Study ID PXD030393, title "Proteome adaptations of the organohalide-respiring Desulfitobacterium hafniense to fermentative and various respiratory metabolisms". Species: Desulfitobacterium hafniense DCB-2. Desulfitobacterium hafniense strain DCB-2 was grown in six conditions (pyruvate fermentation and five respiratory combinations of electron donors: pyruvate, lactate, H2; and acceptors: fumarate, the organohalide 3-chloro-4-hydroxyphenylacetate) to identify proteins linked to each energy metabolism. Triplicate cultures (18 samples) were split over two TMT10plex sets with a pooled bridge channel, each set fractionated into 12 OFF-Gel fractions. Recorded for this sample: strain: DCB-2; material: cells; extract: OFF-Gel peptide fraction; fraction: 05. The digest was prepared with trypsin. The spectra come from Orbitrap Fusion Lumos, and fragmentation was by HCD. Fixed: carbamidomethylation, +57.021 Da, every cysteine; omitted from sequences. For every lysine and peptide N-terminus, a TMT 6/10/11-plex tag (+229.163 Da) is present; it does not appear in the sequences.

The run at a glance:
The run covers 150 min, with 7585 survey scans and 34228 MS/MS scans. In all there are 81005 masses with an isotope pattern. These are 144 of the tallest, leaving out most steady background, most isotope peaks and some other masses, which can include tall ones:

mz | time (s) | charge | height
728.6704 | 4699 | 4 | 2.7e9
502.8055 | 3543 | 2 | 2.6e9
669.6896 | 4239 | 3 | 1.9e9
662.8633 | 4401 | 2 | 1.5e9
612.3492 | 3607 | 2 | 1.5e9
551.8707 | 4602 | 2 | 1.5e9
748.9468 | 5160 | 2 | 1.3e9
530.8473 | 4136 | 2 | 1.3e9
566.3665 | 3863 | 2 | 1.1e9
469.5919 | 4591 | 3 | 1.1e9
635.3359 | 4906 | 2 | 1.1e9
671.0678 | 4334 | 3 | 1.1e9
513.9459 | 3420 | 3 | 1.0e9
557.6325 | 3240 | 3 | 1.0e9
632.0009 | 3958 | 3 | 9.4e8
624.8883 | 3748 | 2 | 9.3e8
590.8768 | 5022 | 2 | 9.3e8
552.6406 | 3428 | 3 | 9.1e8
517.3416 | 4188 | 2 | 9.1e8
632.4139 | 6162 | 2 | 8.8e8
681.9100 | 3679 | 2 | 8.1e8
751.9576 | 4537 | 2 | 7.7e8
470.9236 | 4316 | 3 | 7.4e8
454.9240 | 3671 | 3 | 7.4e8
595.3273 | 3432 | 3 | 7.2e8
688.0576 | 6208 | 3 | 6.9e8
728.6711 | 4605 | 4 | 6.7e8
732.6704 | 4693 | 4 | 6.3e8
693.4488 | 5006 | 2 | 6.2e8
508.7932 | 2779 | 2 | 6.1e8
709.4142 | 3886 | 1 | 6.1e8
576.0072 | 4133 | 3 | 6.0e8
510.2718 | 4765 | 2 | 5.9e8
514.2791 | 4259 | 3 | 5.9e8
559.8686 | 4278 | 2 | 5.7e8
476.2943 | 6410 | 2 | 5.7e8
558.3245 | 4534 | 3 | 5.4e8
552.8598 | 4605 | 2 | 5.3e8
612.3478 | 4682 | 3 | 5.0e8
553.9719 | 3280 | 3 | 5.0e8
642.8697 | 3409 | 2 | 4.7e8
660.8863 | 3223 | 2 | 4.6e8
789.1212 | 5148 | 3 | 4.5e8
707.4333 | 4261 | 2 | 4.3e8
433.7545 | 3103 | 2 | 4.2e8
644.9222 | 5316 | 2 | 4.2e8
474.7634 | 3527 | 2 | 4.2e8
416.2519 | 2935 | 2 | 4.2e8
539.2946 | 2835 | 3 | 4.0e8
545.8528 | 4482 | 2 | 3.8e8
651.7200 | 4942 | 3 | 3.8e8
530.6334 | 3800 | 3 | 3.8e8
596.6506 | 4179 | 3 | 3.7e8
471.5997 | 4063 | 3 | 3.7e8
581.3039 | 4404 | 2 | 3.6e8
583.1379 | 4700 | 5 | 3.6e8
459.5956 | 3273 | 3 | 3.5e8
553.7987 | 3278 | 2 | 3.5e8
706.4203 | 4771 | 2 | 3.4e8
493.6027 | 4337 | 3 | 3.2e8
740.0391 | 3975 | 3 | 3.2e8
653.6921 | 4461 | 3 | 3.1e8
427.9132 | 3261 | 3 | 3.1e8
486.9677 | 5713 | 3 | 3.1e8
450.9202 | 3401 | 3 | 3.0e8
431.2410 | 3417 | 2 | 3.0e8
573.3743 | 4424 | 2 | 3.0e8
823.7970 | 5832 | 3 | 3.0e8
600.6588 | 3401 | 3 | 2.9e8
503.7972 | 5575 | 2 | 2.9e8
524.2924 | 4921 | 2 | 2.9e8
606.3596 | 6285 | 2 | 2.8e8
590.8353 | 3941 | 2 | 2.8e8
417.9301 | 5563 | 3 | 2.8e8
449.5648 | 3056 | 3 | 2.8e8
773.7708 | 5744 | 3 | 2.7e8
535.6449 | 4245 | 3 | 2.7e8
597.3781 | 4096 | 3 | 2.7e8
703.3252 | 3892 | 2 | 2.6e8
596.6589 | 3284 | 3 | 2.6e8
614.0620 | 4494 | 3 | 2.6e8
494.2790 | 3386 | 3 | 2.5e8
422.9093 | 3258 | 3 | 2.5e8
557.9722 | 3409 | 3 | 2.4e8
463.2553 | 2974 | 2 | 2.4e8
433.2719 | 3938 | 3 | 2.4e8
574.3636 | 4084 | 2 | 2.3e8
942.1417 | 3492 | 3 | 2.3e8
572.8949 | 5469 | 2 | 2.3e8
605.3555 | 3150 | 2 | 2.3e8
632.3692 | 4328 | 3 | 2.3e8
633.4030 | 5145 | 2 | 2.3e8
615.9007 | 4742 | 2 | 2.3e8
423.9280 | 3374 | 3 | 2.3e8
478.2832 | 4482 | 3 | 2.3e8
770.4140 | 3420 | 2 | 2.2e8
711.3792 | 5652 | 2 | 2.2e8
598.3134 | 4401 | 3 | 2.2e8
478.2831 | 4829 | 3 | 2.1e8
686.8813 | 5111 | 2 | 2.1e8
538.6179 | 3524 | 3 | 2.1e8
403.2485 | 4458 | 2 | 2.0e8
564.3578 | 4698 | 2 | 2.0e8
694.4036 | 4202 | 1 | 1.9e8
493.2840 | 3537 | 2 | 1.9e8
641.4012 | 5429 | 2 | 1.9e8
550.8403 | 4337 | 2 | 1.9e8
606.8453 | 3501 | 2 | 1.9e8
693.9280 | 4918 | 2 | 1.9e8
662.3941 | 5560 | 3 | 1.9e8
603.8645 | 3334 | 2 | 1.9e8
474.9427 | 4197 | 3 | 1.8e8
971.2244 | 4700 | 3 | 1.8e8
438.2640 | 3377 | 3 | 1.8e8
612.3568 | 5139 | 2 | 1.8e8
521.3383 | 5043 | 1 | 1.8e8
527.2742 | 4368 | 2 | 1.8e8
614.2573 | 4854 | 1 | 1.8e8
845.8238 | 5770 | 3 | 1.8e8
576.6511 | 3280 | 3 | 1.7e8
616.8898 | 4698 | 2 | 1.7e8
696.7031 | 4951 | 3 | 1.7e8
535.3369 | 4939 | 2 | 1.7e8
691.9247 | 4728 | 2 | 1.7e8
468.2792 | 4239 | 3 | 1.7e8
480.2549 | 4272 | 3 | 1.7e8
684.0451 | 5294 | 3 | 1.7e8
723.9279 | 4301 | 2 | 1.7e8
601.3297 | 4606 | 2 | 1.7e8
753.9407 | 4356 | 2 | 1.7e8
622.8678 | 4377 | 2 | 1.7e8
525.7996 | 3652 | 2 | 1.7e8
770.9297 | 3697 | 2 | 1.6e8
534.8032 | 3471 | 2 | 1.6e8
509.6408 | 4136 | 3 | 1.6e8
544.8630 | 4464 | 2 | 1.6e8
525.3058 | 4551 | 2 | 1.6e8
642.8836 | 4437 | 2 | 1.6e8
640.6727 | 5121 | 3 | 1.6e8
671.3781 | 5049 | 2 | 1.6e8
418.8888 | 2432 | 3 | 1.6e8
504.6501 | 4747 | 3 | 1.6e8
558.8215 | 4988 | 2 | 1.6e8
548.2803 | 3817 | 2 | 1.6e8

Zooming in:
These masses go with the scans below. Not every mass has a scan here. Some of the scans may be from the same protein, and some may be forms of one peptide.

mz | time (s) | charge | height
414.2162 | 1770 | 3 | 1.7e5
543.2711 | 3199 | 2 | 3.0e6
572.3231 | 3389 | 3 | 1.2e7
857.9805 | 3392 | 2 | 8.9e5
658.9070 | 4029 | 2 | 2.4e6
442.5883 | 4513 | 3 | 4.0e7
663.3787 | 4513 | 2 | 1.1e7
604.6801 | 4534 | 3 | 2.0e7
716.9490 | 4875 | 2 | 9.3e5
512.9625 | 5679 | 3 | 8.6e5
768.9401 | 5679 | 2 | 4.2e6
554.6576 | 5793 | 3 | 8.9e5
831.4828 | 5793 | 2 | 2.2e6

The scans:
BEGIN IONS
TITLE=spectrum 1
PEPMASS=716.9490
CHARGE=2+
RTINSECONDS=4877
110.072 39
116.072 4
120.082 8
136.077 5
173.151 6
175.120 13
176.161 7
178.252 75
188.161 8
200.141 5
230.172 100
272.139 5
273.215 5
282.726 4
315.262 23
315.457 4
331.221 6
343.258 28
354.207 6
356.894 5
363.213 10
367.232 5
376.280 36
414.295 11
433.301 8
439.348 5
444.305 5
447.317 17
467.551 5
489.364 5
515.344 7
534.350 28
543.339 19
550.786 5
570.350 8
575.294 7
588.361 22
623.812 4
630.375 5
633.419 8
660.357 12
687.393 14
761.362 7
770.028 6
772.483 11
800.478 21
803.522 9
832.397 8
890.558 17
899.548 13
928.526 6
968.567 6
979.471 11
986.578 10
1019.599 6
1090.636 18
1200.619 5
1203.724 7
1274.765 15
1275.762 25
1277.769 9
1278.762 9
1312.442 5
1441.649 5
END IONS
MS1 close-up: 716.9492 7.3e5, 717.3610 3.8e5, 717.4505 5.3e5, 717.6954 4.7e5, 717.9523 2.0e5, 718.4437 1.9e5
Peaks accounted for: 376.28 = y1 +K, 447.32 = y2 +A, 534.35 = y3 +S, 633.42 = y4 +V, 803.52 = y6 +GL, 890.56 = y7 +S, 1019.60 = y8 +E, 1090.64 = y9 +A, 343.26 = b1 +L, 414.30 = b2 +A, 543.34 = b3 +E, 630.38 = b4 +S, 687.39 = b5 +G, 800.48 = b6 +L, 899.55 = b7 +V, 986.58 = b8 +S, 968.57 = b8-H2O, 315.26 = a1, 515.34 = a3, 772.48 = a6, 230.17 = cleaved tag
Matches:
* LAESGLVSAK (0.99)
Source protein: Flagellar hook-length control protein (Dhaf_4126, B8FTP3)

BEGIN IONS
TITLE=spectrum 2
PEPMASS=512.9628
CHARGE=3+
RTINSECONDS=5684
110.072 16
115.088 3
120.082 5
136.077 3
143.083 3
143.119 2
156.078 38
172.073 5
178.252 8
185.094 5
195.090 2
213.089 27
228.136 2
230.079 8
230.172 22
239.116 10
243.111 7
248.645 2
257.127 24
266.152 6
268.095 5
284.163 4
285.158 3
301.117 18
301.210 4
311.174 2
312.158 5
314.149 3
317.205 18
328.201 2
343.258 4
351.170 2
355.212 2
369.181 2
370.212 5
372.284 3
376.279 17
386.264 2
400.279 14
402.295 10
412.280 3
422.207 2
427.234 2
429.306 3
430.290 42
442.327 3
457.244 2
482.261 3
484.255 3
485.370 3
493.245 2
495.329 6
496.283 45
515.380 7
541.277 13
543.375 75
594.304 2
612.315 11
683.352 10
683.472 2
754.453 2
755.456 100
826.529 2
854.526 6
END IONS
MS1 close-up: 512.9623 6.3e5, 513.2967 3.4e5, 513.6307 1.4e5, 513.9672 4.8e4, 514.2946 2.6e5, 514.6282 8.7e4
Peaks accounted for: 156.08 = y1 +H, 257.13 = y2 +T, 370.21 = y3 +L, 484.26 = y4 +N, 541.28 = y5 +G, 612.32 = y6 +A, 683.35 = y7 +A, 317.21 = b1 +S, 430.29 = b2 +I, 543.38 = b3 +L, 755.46 = b5 +PD, 854.53 = b6 +V, 239.12 = y2-H2O, 594.30 = y6-H2O, 412.28 = b2-H2O, 402.30 = a2, 515.38 = a3, 826.53 = a6, 115.09 = AA-CO internal, 143.08 = AA internal, 172.07 = GN internal, 185.09 = PD-CO internal, 213.09 = PD internal, 228.14 = NL internal, 243.11 = AGN internal, 285.16 = GNL internal, 312.16 = PDV internal, 314.15 = AAGN internal, 110.07 = immonium H, 230.17 = cleaved tag
Matches:
* SILPDVAAGNLTH (0.99)
Source protein: Flagellar hook-length control protein (Dhaf_4126, B8FTP3)

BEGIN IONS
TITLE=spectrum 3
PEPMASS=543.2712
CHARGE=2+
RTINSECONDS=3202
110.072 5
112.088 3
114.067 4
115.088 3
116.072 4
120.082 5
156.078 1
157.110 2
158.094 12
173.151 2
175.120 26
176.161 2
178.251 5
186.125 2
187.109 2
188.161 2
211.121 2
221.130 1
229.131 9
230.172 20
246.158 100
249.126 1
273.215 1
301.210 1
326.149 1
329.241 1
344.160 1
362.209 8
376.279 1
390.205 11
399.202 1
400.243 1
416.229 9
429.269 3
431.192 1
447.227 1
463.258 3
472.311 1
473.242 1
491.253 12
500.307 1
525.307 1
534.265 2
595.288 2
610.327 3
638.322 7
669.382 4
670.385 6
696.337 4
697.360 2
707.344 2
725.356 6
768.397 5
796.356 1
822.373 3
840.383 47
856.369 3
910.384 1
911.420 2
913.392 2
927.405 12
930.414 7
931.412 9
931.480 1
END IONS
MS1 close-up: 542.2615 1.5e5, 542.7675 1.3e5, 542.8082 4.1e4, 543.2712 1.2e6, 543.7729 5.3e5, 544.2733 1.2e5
Peaks accounted for: 175.12 = y1 +R, 246.16 = y2 +A, 595.29 = y5 +FSD, 696.34 = y6 +T, 390.21 = b1 +C, 491.25 = b2 +T, 638.32 = b3 +F, 725.36 = b4 +S, 840.38 = b5 +D, 911.42 = b6 +A, 157.11 = y1-H2O, 158.09 = y1-NH3, 229.13 = y2-NH3, 344.16 = y3-NH3, 431.19 = y4-NH3, 473.24 = b2-H2O, 707.34 = b4-H2O, 822.37 = b5-H2O, 362.21 = a1, 463.26 = a2, 610.33 = a3, 697.36 = a4, 534.27 = prec-H2O(2+), 221.13 = TF-CO internal, 249.13 = TF internal, 112.09 = immonium R-NH3, 120.08 = immonium F, 230.17 = cleaved tag
Matches:
* CTFSDAR (0.99)
Source protein: Aspartokinase (Dhaf_3659, B8FQY9)

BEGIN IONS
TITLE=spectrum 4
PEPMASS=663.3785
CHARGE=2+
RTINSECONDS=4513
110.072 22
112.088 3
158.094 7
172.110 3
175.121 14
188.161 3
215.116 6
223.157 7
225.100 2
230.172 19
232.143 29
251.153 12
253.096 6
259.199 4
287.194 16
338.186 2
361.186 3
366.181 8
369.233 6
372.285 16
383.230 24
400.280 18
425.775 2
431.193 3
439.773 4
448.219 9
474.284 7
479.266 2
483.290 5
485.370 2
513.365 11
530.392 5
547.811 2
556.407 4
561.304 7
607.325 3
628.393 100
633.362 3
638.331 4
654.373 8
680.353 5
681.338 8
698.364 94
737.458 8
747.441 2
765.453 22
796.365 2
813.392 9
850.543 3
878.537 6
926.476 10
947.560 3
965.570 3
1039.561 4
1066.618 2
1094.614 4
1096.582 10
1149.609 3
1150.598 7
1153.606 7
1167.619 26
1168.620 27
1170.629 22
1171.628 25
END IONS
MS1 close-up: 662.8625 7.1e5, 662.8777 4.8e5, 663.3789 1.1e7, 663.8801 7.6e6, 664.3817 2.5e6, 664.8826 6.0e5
Peaks accounted for: 175.12 = y1 +R, 232.14 = y2 +G, 361.19 = y3 +E, 448.22 = y4 +S, 561.30 = y5 +L, 698.36 = y6 +H, 813.39 = y7 +D, 926.48 = y8 +L, 1039.56 = y9 +I, 287.19 = b1 +G, 400.28 = b2 +I, 513.37 = b3 +L, 628.39 = b4 +D, 765.45 = b5 +H, 383.23 = b5(2+), 878.54 = b6 +L, 439.77 = b6(2+), 965.57 = b7 +S, 483.29 = b7(2+), 1094.61 = b8 +E, 547.81 = b8(2+), 158.09 = y1-NH3, 215.12 = y2-NH3, 431.19 = y4-NH3, 680.35 = y6-H2O, 681.34 = y6-NH3, 796.37 = y7-NH3, 747.44 = b5-H2O, 947.56 = b7-H2O, 474.28 = b7-H2O(2+), 259.20 = a1, 372.29 = a2, 485.37 = a3, 737.46 = a5, 850.54 = a6, 1066.62 = a8, 654.37 = prec-H2O(2+), 223.16 = HL-CO internal, 225.10 = DH-CO internal, 251.15 = HL internal, 253.10 = DH internal, 338.19 = HLS internal, 366.18 = LDH internal, 479.27 = ILDH internal, 110.07 = immonium H, 112.09 = immonium R-NH3, 230.17 = cleaved tag
Matches:
* GILDHLSEGR (0.99)
Source protein: Aspartokinase (Dhaf_3659, B8FQY9)

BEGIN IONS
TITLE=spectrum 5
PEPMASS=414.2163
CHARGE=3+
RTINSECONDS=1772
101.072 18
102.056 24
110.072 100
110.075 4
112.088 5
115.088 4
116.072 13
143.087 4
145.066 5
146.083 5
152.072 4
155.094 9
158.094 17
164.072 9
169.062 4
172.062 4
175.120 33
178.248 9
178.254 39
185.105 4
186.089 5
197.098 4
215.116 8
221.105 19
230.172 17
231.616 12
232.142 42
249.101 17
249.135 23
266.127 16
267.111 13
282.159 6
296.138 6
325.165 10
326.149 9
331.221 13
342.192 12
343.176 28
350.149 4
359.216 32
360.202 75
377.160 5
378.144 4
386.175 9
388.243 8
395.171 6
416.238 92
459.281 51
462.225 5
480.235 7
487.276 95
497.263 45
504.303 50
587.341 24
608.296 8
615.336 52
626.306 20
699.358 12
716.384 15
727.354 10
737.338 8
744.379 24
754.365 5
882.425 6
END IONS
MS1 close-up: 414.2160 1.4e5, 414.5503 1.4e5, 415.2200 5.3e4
Peaks accounted for: 175.12 = y1 +R, 232.14 = y2 +G, 360.20 = y3 +Q, 497.26 = y4 +H, 249.14 = y4(2+), 626.31 = y5 +E, 754.37 = y6 +Q, 882.43 = y8 +GA, 359.22 = b1 +E, 416.24 = b2 +G, 487.28 = b3 +A, 615.34 = b4 +Q, 744.38 = b5 +E, 158.09 = y1-NH3, 215.12 = y2-NH3, 342.19 = y3-H2O, 343.18 = y3-NH3, 480.24 = y4-NH3, 608.30 = y5-H2O, 737.34 = y6-NH3, 727.35 = b5-NH3, 331.22 = a1, 388.24 = a2, 459.28 = a3, 587.34 = a4, 716.38 = a5, 186.09 = QG internal, 249.10 = EH-H2O internal, 266.13 = HQ internal, 267.11 = EH internal, 377.16 = QEH-H2O internal, 395.17 = QEH internal, 101.07 = immonium Q, 102.06 = immonium E, 110.07 = immonium H, 112.09 = immonium R-NH3, 230.17 = cleaved tag
Matches:
* EGAQEHQGR (0.99)
Source protein: Flagellar hook-length control protein (Dhaf_4126, B8FTP3)

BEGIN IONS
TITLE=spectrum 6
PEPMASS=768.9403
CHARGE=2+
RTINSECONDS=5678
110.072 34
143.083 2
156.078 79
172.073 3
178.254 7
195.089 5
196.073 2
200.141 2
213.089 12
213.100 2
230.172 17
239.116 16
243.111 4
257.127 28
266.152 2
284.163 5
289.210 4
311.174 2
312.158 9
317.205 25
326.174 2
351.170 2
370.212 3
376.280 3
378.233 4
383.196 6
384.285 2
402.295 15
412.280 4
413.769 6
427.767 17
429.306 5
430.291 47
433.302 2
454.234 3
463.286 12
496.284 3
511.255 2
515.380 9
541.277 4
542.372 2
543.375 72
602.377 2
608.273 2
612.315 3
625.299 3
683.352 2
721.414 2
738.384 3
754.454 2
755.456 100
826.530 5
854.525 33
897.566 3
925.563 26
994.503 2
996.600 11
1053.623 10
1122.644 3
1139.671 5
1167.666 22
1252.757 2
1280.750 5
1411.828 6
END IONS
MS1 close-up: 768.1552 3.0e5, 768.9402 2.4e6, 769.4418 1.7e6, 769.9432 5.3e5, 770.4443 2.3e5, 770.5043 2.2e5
Same neutral mass as scan 2, at another charge and at about the same time. The peaks in common include that scan's b5, b6, y1, y2, y3, y5, y6 and y7.
Peaks accounted for: 156.08 = y1 +H, 257.13 = y2 +T, 370.21 = y3 +L, 541.28 = y5 +GN, 612.32 = y6 +A, 683.35 = y7 +A, 994.50 = y10 +PDV, 317.21 = b1 +S, 430.29 = b2 +I, 543.38 = b3 +L, 755.46 = b5 +PD, 854.53 = b6 +V, 925.56 = b7 +A, 996.60 = b8 +A, 1053.62 = b9 +G, 1167.67 = b10 +N, 1280.75 = b11 +L, 239.12 = y2-H2O, 412.28 = b2-H2O, 289.21 = a1, 402.30 = a2, 515.38 = a3, 826.53 = a6, 897.57 = a7, 1139.67 = a10, 1252.76 = a11, 143.08 = AA internal, 172.07 = GN internal, 213.09 = PD internal, 243.11 = AGN internal, 312.16 = PDV internal, 326.17 = LPD internal, 383.20 = PDVA internal, 454.23 = PDVAA internal, 511.26 = PDVAAG internal, 110.07 = immonium H, 230.17 = cleaved tag
Matches:
* SILPDVAAGNLTH (0.99)
Source protein: Flagellar hook-length control protein (Dhaf_4126, B8FTP3)

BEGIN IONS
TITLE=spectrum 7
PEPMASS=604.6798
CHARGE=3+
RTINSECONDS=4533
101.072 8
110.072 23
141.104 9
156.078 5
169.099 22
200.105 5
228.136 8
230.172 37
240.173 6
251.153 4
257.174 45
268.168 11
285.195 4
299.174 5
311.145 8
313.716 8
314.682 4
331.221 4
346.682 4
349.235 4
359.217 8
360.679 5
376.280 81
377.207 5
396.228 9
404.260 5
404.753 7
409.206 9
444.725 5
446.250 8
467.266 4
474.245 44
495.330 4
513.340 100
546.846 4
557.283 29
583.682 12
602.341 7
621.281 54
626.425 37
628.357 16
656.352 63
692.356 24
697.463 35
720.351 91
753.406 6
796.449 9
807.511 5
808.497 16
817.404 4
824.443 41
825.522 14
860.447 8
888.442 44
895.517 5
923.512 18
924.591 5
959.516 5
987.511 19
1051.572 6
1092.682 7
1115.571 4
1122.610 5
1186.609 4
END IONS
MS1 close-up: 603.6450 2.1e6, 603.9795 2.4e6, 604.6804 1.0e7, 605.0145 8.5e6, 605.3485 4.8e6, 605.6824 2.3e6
Peaks accounted for: 376.28 = y1 +K, 513.34 = y2 +H, 257.17 = y2(2+), 626.43 = y3 +L, 313.72 = y3(2+), 697.46 = y4 +A, 349.24 = y4(2+), 825.52 = y5 +Q, 924.59 = y6 +V, 1092.68 = y8 +PA, 546.85 = y8(2+), 359.22 = b1 +E, 474.25 = b2 +D, 621.28 = b3 +M[Oxidation], 720.35 = b4 +V, 817.40 = b5 +P, 888.44 = b6 +A, 987.51 = b7 +V, 1115.57 = b8 +Q, 1186.61 = b9 +A, 495.33 = y2-H2O, 808.50 = y5-NH3, 404.75 = y5-NH3(2+), 557.28 = b3-CH4SO, 656.35 = b4-CH4SO, 753.41 = b5-CH4SO, 824.44 = b6-CH4SO, 923.51 = b7-CH4SO, 1051.57 = b8-CH4SO, 1122.61 = b9-CH4SO, 331.22 = a1, 446.25 = a2, 692.36 = a4, 860.45 = a6, 959.52 = a7, 141.10 = PA-CO internal, 169.10 = PA internal, 200.11 = QA internal, 228.14 = VQ internal, 251.15 = LH internal, 268.17 = VPA internal, 299.17 = AVQ internal, 396.23 = PAVQ internal, 467.27 = PAVQA internal, 101.07 = immonium Q, 110.07 = immonium H, 230.17 = cleaved tag
Matches:
* EDM[Oxidation]VPAVQALHK (0.99)
Source protein: Aspartokinase (Dhaf_3659, B8FQY9)

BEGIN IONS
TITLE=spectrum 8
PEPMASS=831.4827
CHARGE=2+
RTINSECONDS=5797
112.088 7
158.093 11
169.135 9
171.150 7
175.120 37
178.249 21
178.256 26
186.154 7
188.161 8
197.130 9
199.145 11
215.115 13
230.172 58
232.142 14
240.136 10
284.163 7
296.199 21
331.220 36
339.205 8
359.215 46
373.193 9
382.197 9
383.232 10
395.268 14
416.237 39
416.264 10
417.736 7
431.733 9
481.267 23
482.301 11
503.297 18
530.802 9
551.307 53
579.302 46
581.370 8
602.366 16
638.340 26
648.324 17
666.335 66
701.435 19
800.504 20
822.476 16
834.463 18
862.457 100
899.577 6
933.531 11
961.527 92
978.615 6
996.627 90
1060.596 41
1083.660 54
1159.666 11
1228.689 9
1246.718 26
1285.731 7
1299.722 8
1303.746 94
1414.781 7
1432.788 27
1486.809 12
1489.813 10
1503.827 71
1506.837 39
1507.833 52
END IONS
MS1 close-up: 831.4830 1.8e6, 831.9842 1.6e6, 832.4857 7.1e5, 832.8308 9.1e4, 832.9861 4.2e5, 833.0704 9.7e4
Peaks accounted for: 175.12 = y1 +R, 232.14 = y2 +G, 416.26 = y4 +AI, 503.30 = y5 +S, 602.37 = y6 +V, 701.44 = y7 +V, 800.50 = y8 +V, 899.58 = y9 +V, 996.63 = y10 +P, 1083.66 = y11 +S, 1246.72 = y12 +Y, 1303.75 = y13 +G, 359.22 = b1 +E, 416.24 = b2 +G, 579.30 = b3 +Y, 666.34 = b4 +S, 862.46 = b6 +PV, 961.53 = b7 +V, 1060.60 = b8 +V, 1159.67 = b9 +V, 158.09 = y1-NH3, 215.12 = y2-NH3, 978.62 = y10-H2O, 1285.73 = y13-H2O, 648.32 = b4-H2O, 1228.69 = b10-H2O, 1299.72 = b11-H2O, 331.22 = a1, 551.31 = a3, 638.34 = a4, 834.46 = a6, 933.53 = a7, 822.48 = prec-H2O(2+), 169.14 = PV-CO internal, 171.15 = VV-CO internal, 197.13 = PV internal, 199.15 = VV internal, 284.16 = SPV internal, 296.20 = PVV internal, 383.23 = SPVV internal, 395.27 = PVVV internal, 581.37 = PVVVVS internal, 112.09 = immonium R-NH3, 230.17 = cleaved tag
Matches:
* EGYSPVVVVSAIGR (0.99)
Source protein: Aspartokinase (Dhaf_3659, B8FQY9)

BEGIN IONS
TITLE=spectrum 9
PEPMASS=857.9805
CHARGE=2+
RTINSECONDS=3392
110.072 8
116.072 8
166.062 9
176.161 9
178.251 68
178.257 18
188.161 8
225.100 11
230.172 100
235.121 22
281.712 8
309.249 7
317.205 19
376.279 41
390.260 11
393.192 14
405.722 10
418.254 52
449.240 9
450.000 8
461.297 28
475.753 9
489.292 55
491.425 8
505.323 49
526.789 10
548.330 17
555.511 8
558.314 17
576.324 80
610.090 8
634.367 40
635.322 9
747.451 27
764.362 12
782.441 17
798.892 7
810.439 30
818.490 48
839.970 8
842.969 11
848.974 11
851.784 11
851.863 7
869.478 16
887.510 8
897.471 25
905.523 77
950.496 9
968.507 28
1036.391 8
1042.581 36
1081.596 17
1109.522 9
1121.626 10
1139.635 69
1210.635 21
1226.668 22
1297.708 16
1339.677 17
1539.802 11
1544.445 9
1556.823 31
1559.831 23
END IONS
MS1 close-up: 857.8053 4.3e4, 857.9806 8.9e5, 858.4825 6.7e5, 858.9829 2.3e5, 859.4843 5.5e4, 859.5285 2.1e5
Peaks accounted for: 376.28 = y1 +K, 505.32 = y2 +E, 634.37 = y3 +E, 747.45 = y4 +L, 818.49 = y5 +A, 905.52 = y6 +S, 1042.58 = y7 +H, 1139.64 = y8 +P, 1226.67 = y9 +S, 1297.71 = y10 +A, 317.21 = b1 +S, 418.25 = b2 +T, 489.29 = b3 +A, 576.32 = b4 +S, 810.44 = b6 +PH, 405.72 = b6(2+), 897.47 = b7 +S, 449.24 = b7(2+), 968.51 = b8 +A, 1081.60 = b9 +L, 1210.64 = b10 +E, 1339.68 = b11 +E, 887.51 = y6-H2O, 1121.63 = y8-H2O, 558.31 = b4-H2O, 950.50 = b8-H2O, 475.75 = b8-H2O(2+), 390.26 = a2, 461.30 = a3, 548.33 = a4, 782.44 = a6, 869.48 = a7, 848.97 = prec-H2O(2+), 225.10 = HS internal, 235.12 = PH internal, 393.19 = ASPH internal, 635.32 = PHSALE internal, 110.07 = immonium H, 230.17 = cleaved tag
Matches:
* STASPHSALEEK (0.99)
Source protein: Flagellar hook-length control protein (Dhaf_4126, B8FTP3)

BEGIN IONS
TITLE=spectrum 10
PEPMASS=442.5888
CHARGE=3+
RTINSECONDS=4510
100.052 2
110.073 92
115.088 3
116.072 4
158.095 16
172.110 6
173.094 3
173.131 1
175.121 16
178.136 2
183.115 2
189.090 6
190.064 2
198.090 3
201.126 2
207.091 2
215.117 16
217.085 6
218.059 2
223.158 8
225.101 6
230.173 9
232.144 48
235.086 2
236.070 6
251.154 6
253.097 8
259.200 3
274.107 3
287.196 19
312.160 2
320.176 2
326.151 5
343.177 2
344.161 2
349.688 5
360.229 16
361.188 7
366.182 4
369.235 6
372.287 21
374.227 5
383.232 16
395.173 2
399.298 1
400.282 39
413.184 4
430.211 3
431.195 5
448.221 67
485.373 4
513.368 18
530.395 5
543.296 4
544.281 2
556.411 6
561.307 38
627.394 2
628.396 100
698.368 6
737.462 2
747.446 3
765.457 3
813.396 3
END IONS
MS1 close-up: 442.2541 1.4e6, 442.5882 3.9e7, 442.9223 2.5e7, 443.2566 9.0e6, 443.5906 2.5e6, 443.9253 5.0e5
The same neutral mass as scan 4, in a different charge state and at about the same time. The peaks in common include scan 4's b5(2+), y1, y2, y3, y4, y5, y6 and y7.
Peaks accounted for: 175.12 = y1 +R, 232.14 = y2 +G, 361.19 = y3 +E, 448.22 = y4 +S, 561.31 = y5 +L, 698.37 = y6 +H, 349.69 = y6(2+), 813.40 = y7 +D, 287.20 = b1 +G, 400.28 = b2 +I, 513.37 = b3 +L, 628.40 = b4 +D, 765.46 = b5 +H, 383.23 = b5(2+), 158.10 = y1-NH3, 215.12 = y2-NH3, 343.18 = y3-H2O, 344.16 = y3-NH3, 430.21 = y4-H2O, 431.20 = y4-NH3, 543.30 = y5-H2O, 544.28 = y5-NH3, 747.45 = b5-H2O, 374.23 = b5-H2O(2+), 259.20 = a1, 372.29 = a2, 485.37 = a3, 737.46 = a5, 173.13 = LS-CO internal, 183.12 = LS-H2O internal, 189.09 = SE-CO internal, 201.13 = LS internal, 217.09 = SE internal, 223.16 = HL-CO internal, 225.10 = DH-CO internal, 251.15 = HL internal, 253.10 = DH internal, 274.11 = SEG internal, 366.18 = LDH internal, 110.07 = immonium H, 230.17 = cleaved tag
Matches:
* GILDHLSEGR (0.99)
Source protein: Aspartokinase (Dhaf_3659, B8FQY9)

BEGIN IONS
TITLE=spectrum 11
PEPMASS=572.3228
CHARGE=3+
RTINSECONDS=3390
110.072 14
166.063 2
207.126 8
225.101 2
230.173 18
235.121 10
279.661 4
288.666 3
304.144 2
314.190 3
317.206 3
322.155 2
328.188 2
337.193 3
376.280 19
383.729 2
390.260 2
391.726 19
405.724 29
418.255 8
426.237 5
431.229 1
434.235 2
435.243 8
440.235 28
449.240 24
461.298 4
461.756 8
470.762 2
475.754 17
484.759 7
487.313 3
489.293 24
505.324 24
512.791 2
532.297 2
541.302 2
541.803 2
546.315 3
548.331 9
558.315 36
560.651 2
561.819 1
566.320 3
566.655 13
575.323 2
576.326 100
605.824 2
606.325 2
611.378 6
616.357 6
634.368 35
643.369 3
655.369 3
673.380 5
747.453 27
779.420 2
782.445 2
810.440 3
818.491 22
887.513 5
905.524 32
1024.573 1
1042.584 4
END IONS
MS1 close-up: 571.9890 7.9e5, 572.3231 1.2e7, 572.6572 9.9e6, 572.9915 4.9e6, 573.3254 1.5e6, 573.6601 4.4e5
The same neutral mass as scan 9, in a different charge state and at about the same time. Recurring here: scan 9's b7(2+), y1, y2, y3, y4, y5, y6 and y7.
Peaks accounted for: 376.28 = y1 +K, 505.32 = y2 +E, 634.37 = y3 +E, 747.45 = y4 +L, 818.49 = y5 +A, 905.52 = y6 +S, 1042.58 = y7 +H, 317.21 = b1 +S, 418.26 = b2 +T, 489.29 = b3 +A, 576.33 = b4 +S, 673.38 = b5 +P, 810.44 = b6 +H, 405.72 = b6(2+), 449.24 = b7(2+) +S, 484.76 = b8(2+) +A, 541.30 = b9(2+) +L, 605.82 = b10(2+) +E, 487.31 = y2-H2O, 616.36 = y3-H2O, 887.51 = y6-H2O, 1024.57 = y7-H2O, 512.79 = y7-H2O(2+), 558.32 = b4-H2O, 655.37 = b5-H2O, 440.24 = b7-H2O(2+), 475.75 = b8-H2O(2+), 532.30 = b9-H2O(2+), 390.26 = a2, 461.30 = a3, 548.33 = a4, 782.45 = a6, 566.32 = prec-H2O(3+), 207.13 = PH-CO internal, 225.10 = HS internal, 235.12 = PH internal, 304.14 = SPH-H2O internal, 322.16 = SPH internal, 110.07 = immonium H, 230.17 = cleaved tag, 541.80 = b9(2+) isotope, 606.33 = b10(2+) isotope
Matches:
* STASPHSALEEK (0.99)
Source protein: Flagellar hook-length control protein (Dhaf_4126, B8FTP3)

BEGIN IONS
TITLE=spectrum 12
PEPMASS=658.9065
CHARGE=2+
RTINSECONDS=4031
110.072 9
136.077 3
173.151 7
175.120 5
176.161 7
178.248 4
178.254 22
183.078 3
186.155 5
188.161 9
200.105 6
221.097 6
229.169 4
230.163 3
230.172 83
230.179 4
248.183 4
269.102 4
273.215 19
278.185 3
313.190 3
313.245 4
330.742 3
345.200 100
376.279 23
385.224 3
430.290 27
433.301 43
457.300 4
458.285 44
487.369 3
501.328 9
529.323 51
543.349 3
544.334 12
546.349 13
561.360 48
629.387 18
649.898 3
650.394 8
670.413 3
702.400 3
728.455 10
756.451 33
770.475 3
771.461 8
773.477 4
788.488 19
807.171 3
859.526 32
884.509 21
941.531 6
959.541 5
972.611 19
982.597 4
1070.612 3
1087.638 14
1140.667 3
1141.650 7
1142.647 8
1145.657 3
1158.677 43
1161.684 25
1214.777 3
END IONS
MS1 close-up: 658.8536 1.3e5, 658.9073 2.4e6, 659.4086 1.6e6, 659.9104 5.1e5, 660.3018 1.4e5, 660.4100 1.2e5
Peaks accounted for: 376.28 = y1 +K, 433.30 = y2 +G, 561.36 = y3 +Q, 788.49 = y5 +QV, 859.53 = y6 +A, 972.61 = y7 +I, 345.20 = b1 +D, 458.29 = b2 +I, 529.32 = b3 +A, 756.45 = b5 +QV, 884.51 = b6 +Q, 941.53 = b7 +G, 543.35 = y3-H2O, 544.33 = y3-NH3, 771.46 = y5-NH3, 430.29 = a2, 501.33 = a3, 728.46 = a5, 649.90 = prec-H2O(2+), 650.39 = prec-NH3(2+), 200.11 = AQ internal, 313.19 = IAQ internal, 230.17 = cleaved tag
Matches:
* DIAQVQGK (0.99)
Source protein: Flagellar hook-length control protein (Dhaf_4126, B8FTP3)

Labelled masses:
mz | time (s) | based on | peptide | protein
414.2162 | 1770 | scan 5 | EGAQEHQGR | Flagellar hook-length control protein (B8FTP3)
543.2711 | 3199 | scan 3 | CTFSDAR | Aspartokinase (B8FQY9)
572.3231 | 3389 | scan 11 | STASPHSALEEK | Flagellar hook-length control protein (B8FTP3)
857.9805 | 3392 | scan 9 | STASPHSALEEK | Flagellar hook-length control protein (B8FTP3)
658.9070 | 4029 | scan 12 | DIAQVQGK | Flagellar hook-length control protein (B8FTP3)
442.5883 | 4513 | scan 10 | GILDHLSEGR | Aspartokinase (B8FQY9)
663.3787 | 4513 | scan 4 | GILDHLSEGR | Aspartokinase (B8FQY9)
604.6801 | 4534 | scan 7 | EDM[Oxidation]VPAVQALHK | Aspartokinase (B8FQY9)
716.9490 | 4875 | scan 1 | LAESGLVSAK | Flagellar hook-length control protein (B8FTP3)
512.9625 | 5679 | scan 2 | SILPDVAAGNLTH | Flagellar hook-length control protein (B8FTP3)
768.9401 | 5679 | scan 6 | SILPDVAAGNLTH | Flagellar hook-length control protein (B8FTP3)
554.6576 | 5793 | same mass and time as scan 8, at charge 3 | EGYSPVVVVSAIGR | Aspartokinase (B8FQY9)
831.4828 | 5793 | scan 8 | EGYSPVVVVSAIGR | Aspartokinase (B8FQY9)

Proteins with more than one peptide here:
- Scans 1, 2, 5, 6, 9, 11 and 12: 5 peptides of Flagellar hook-length control protein (Dhaf_4126, B8FTP3). These scans cover residues 326-347, 369-381, 385-392 and 491-499 of its 541 residues.
- Scans 3, 4, 7, 8 and 10: 4 peptides of Aspartokinase (Dhaf_3659, B8FQY9). These scans cover residues 32-45, 125-134, 235-241 and 391-402 of its 409 residues.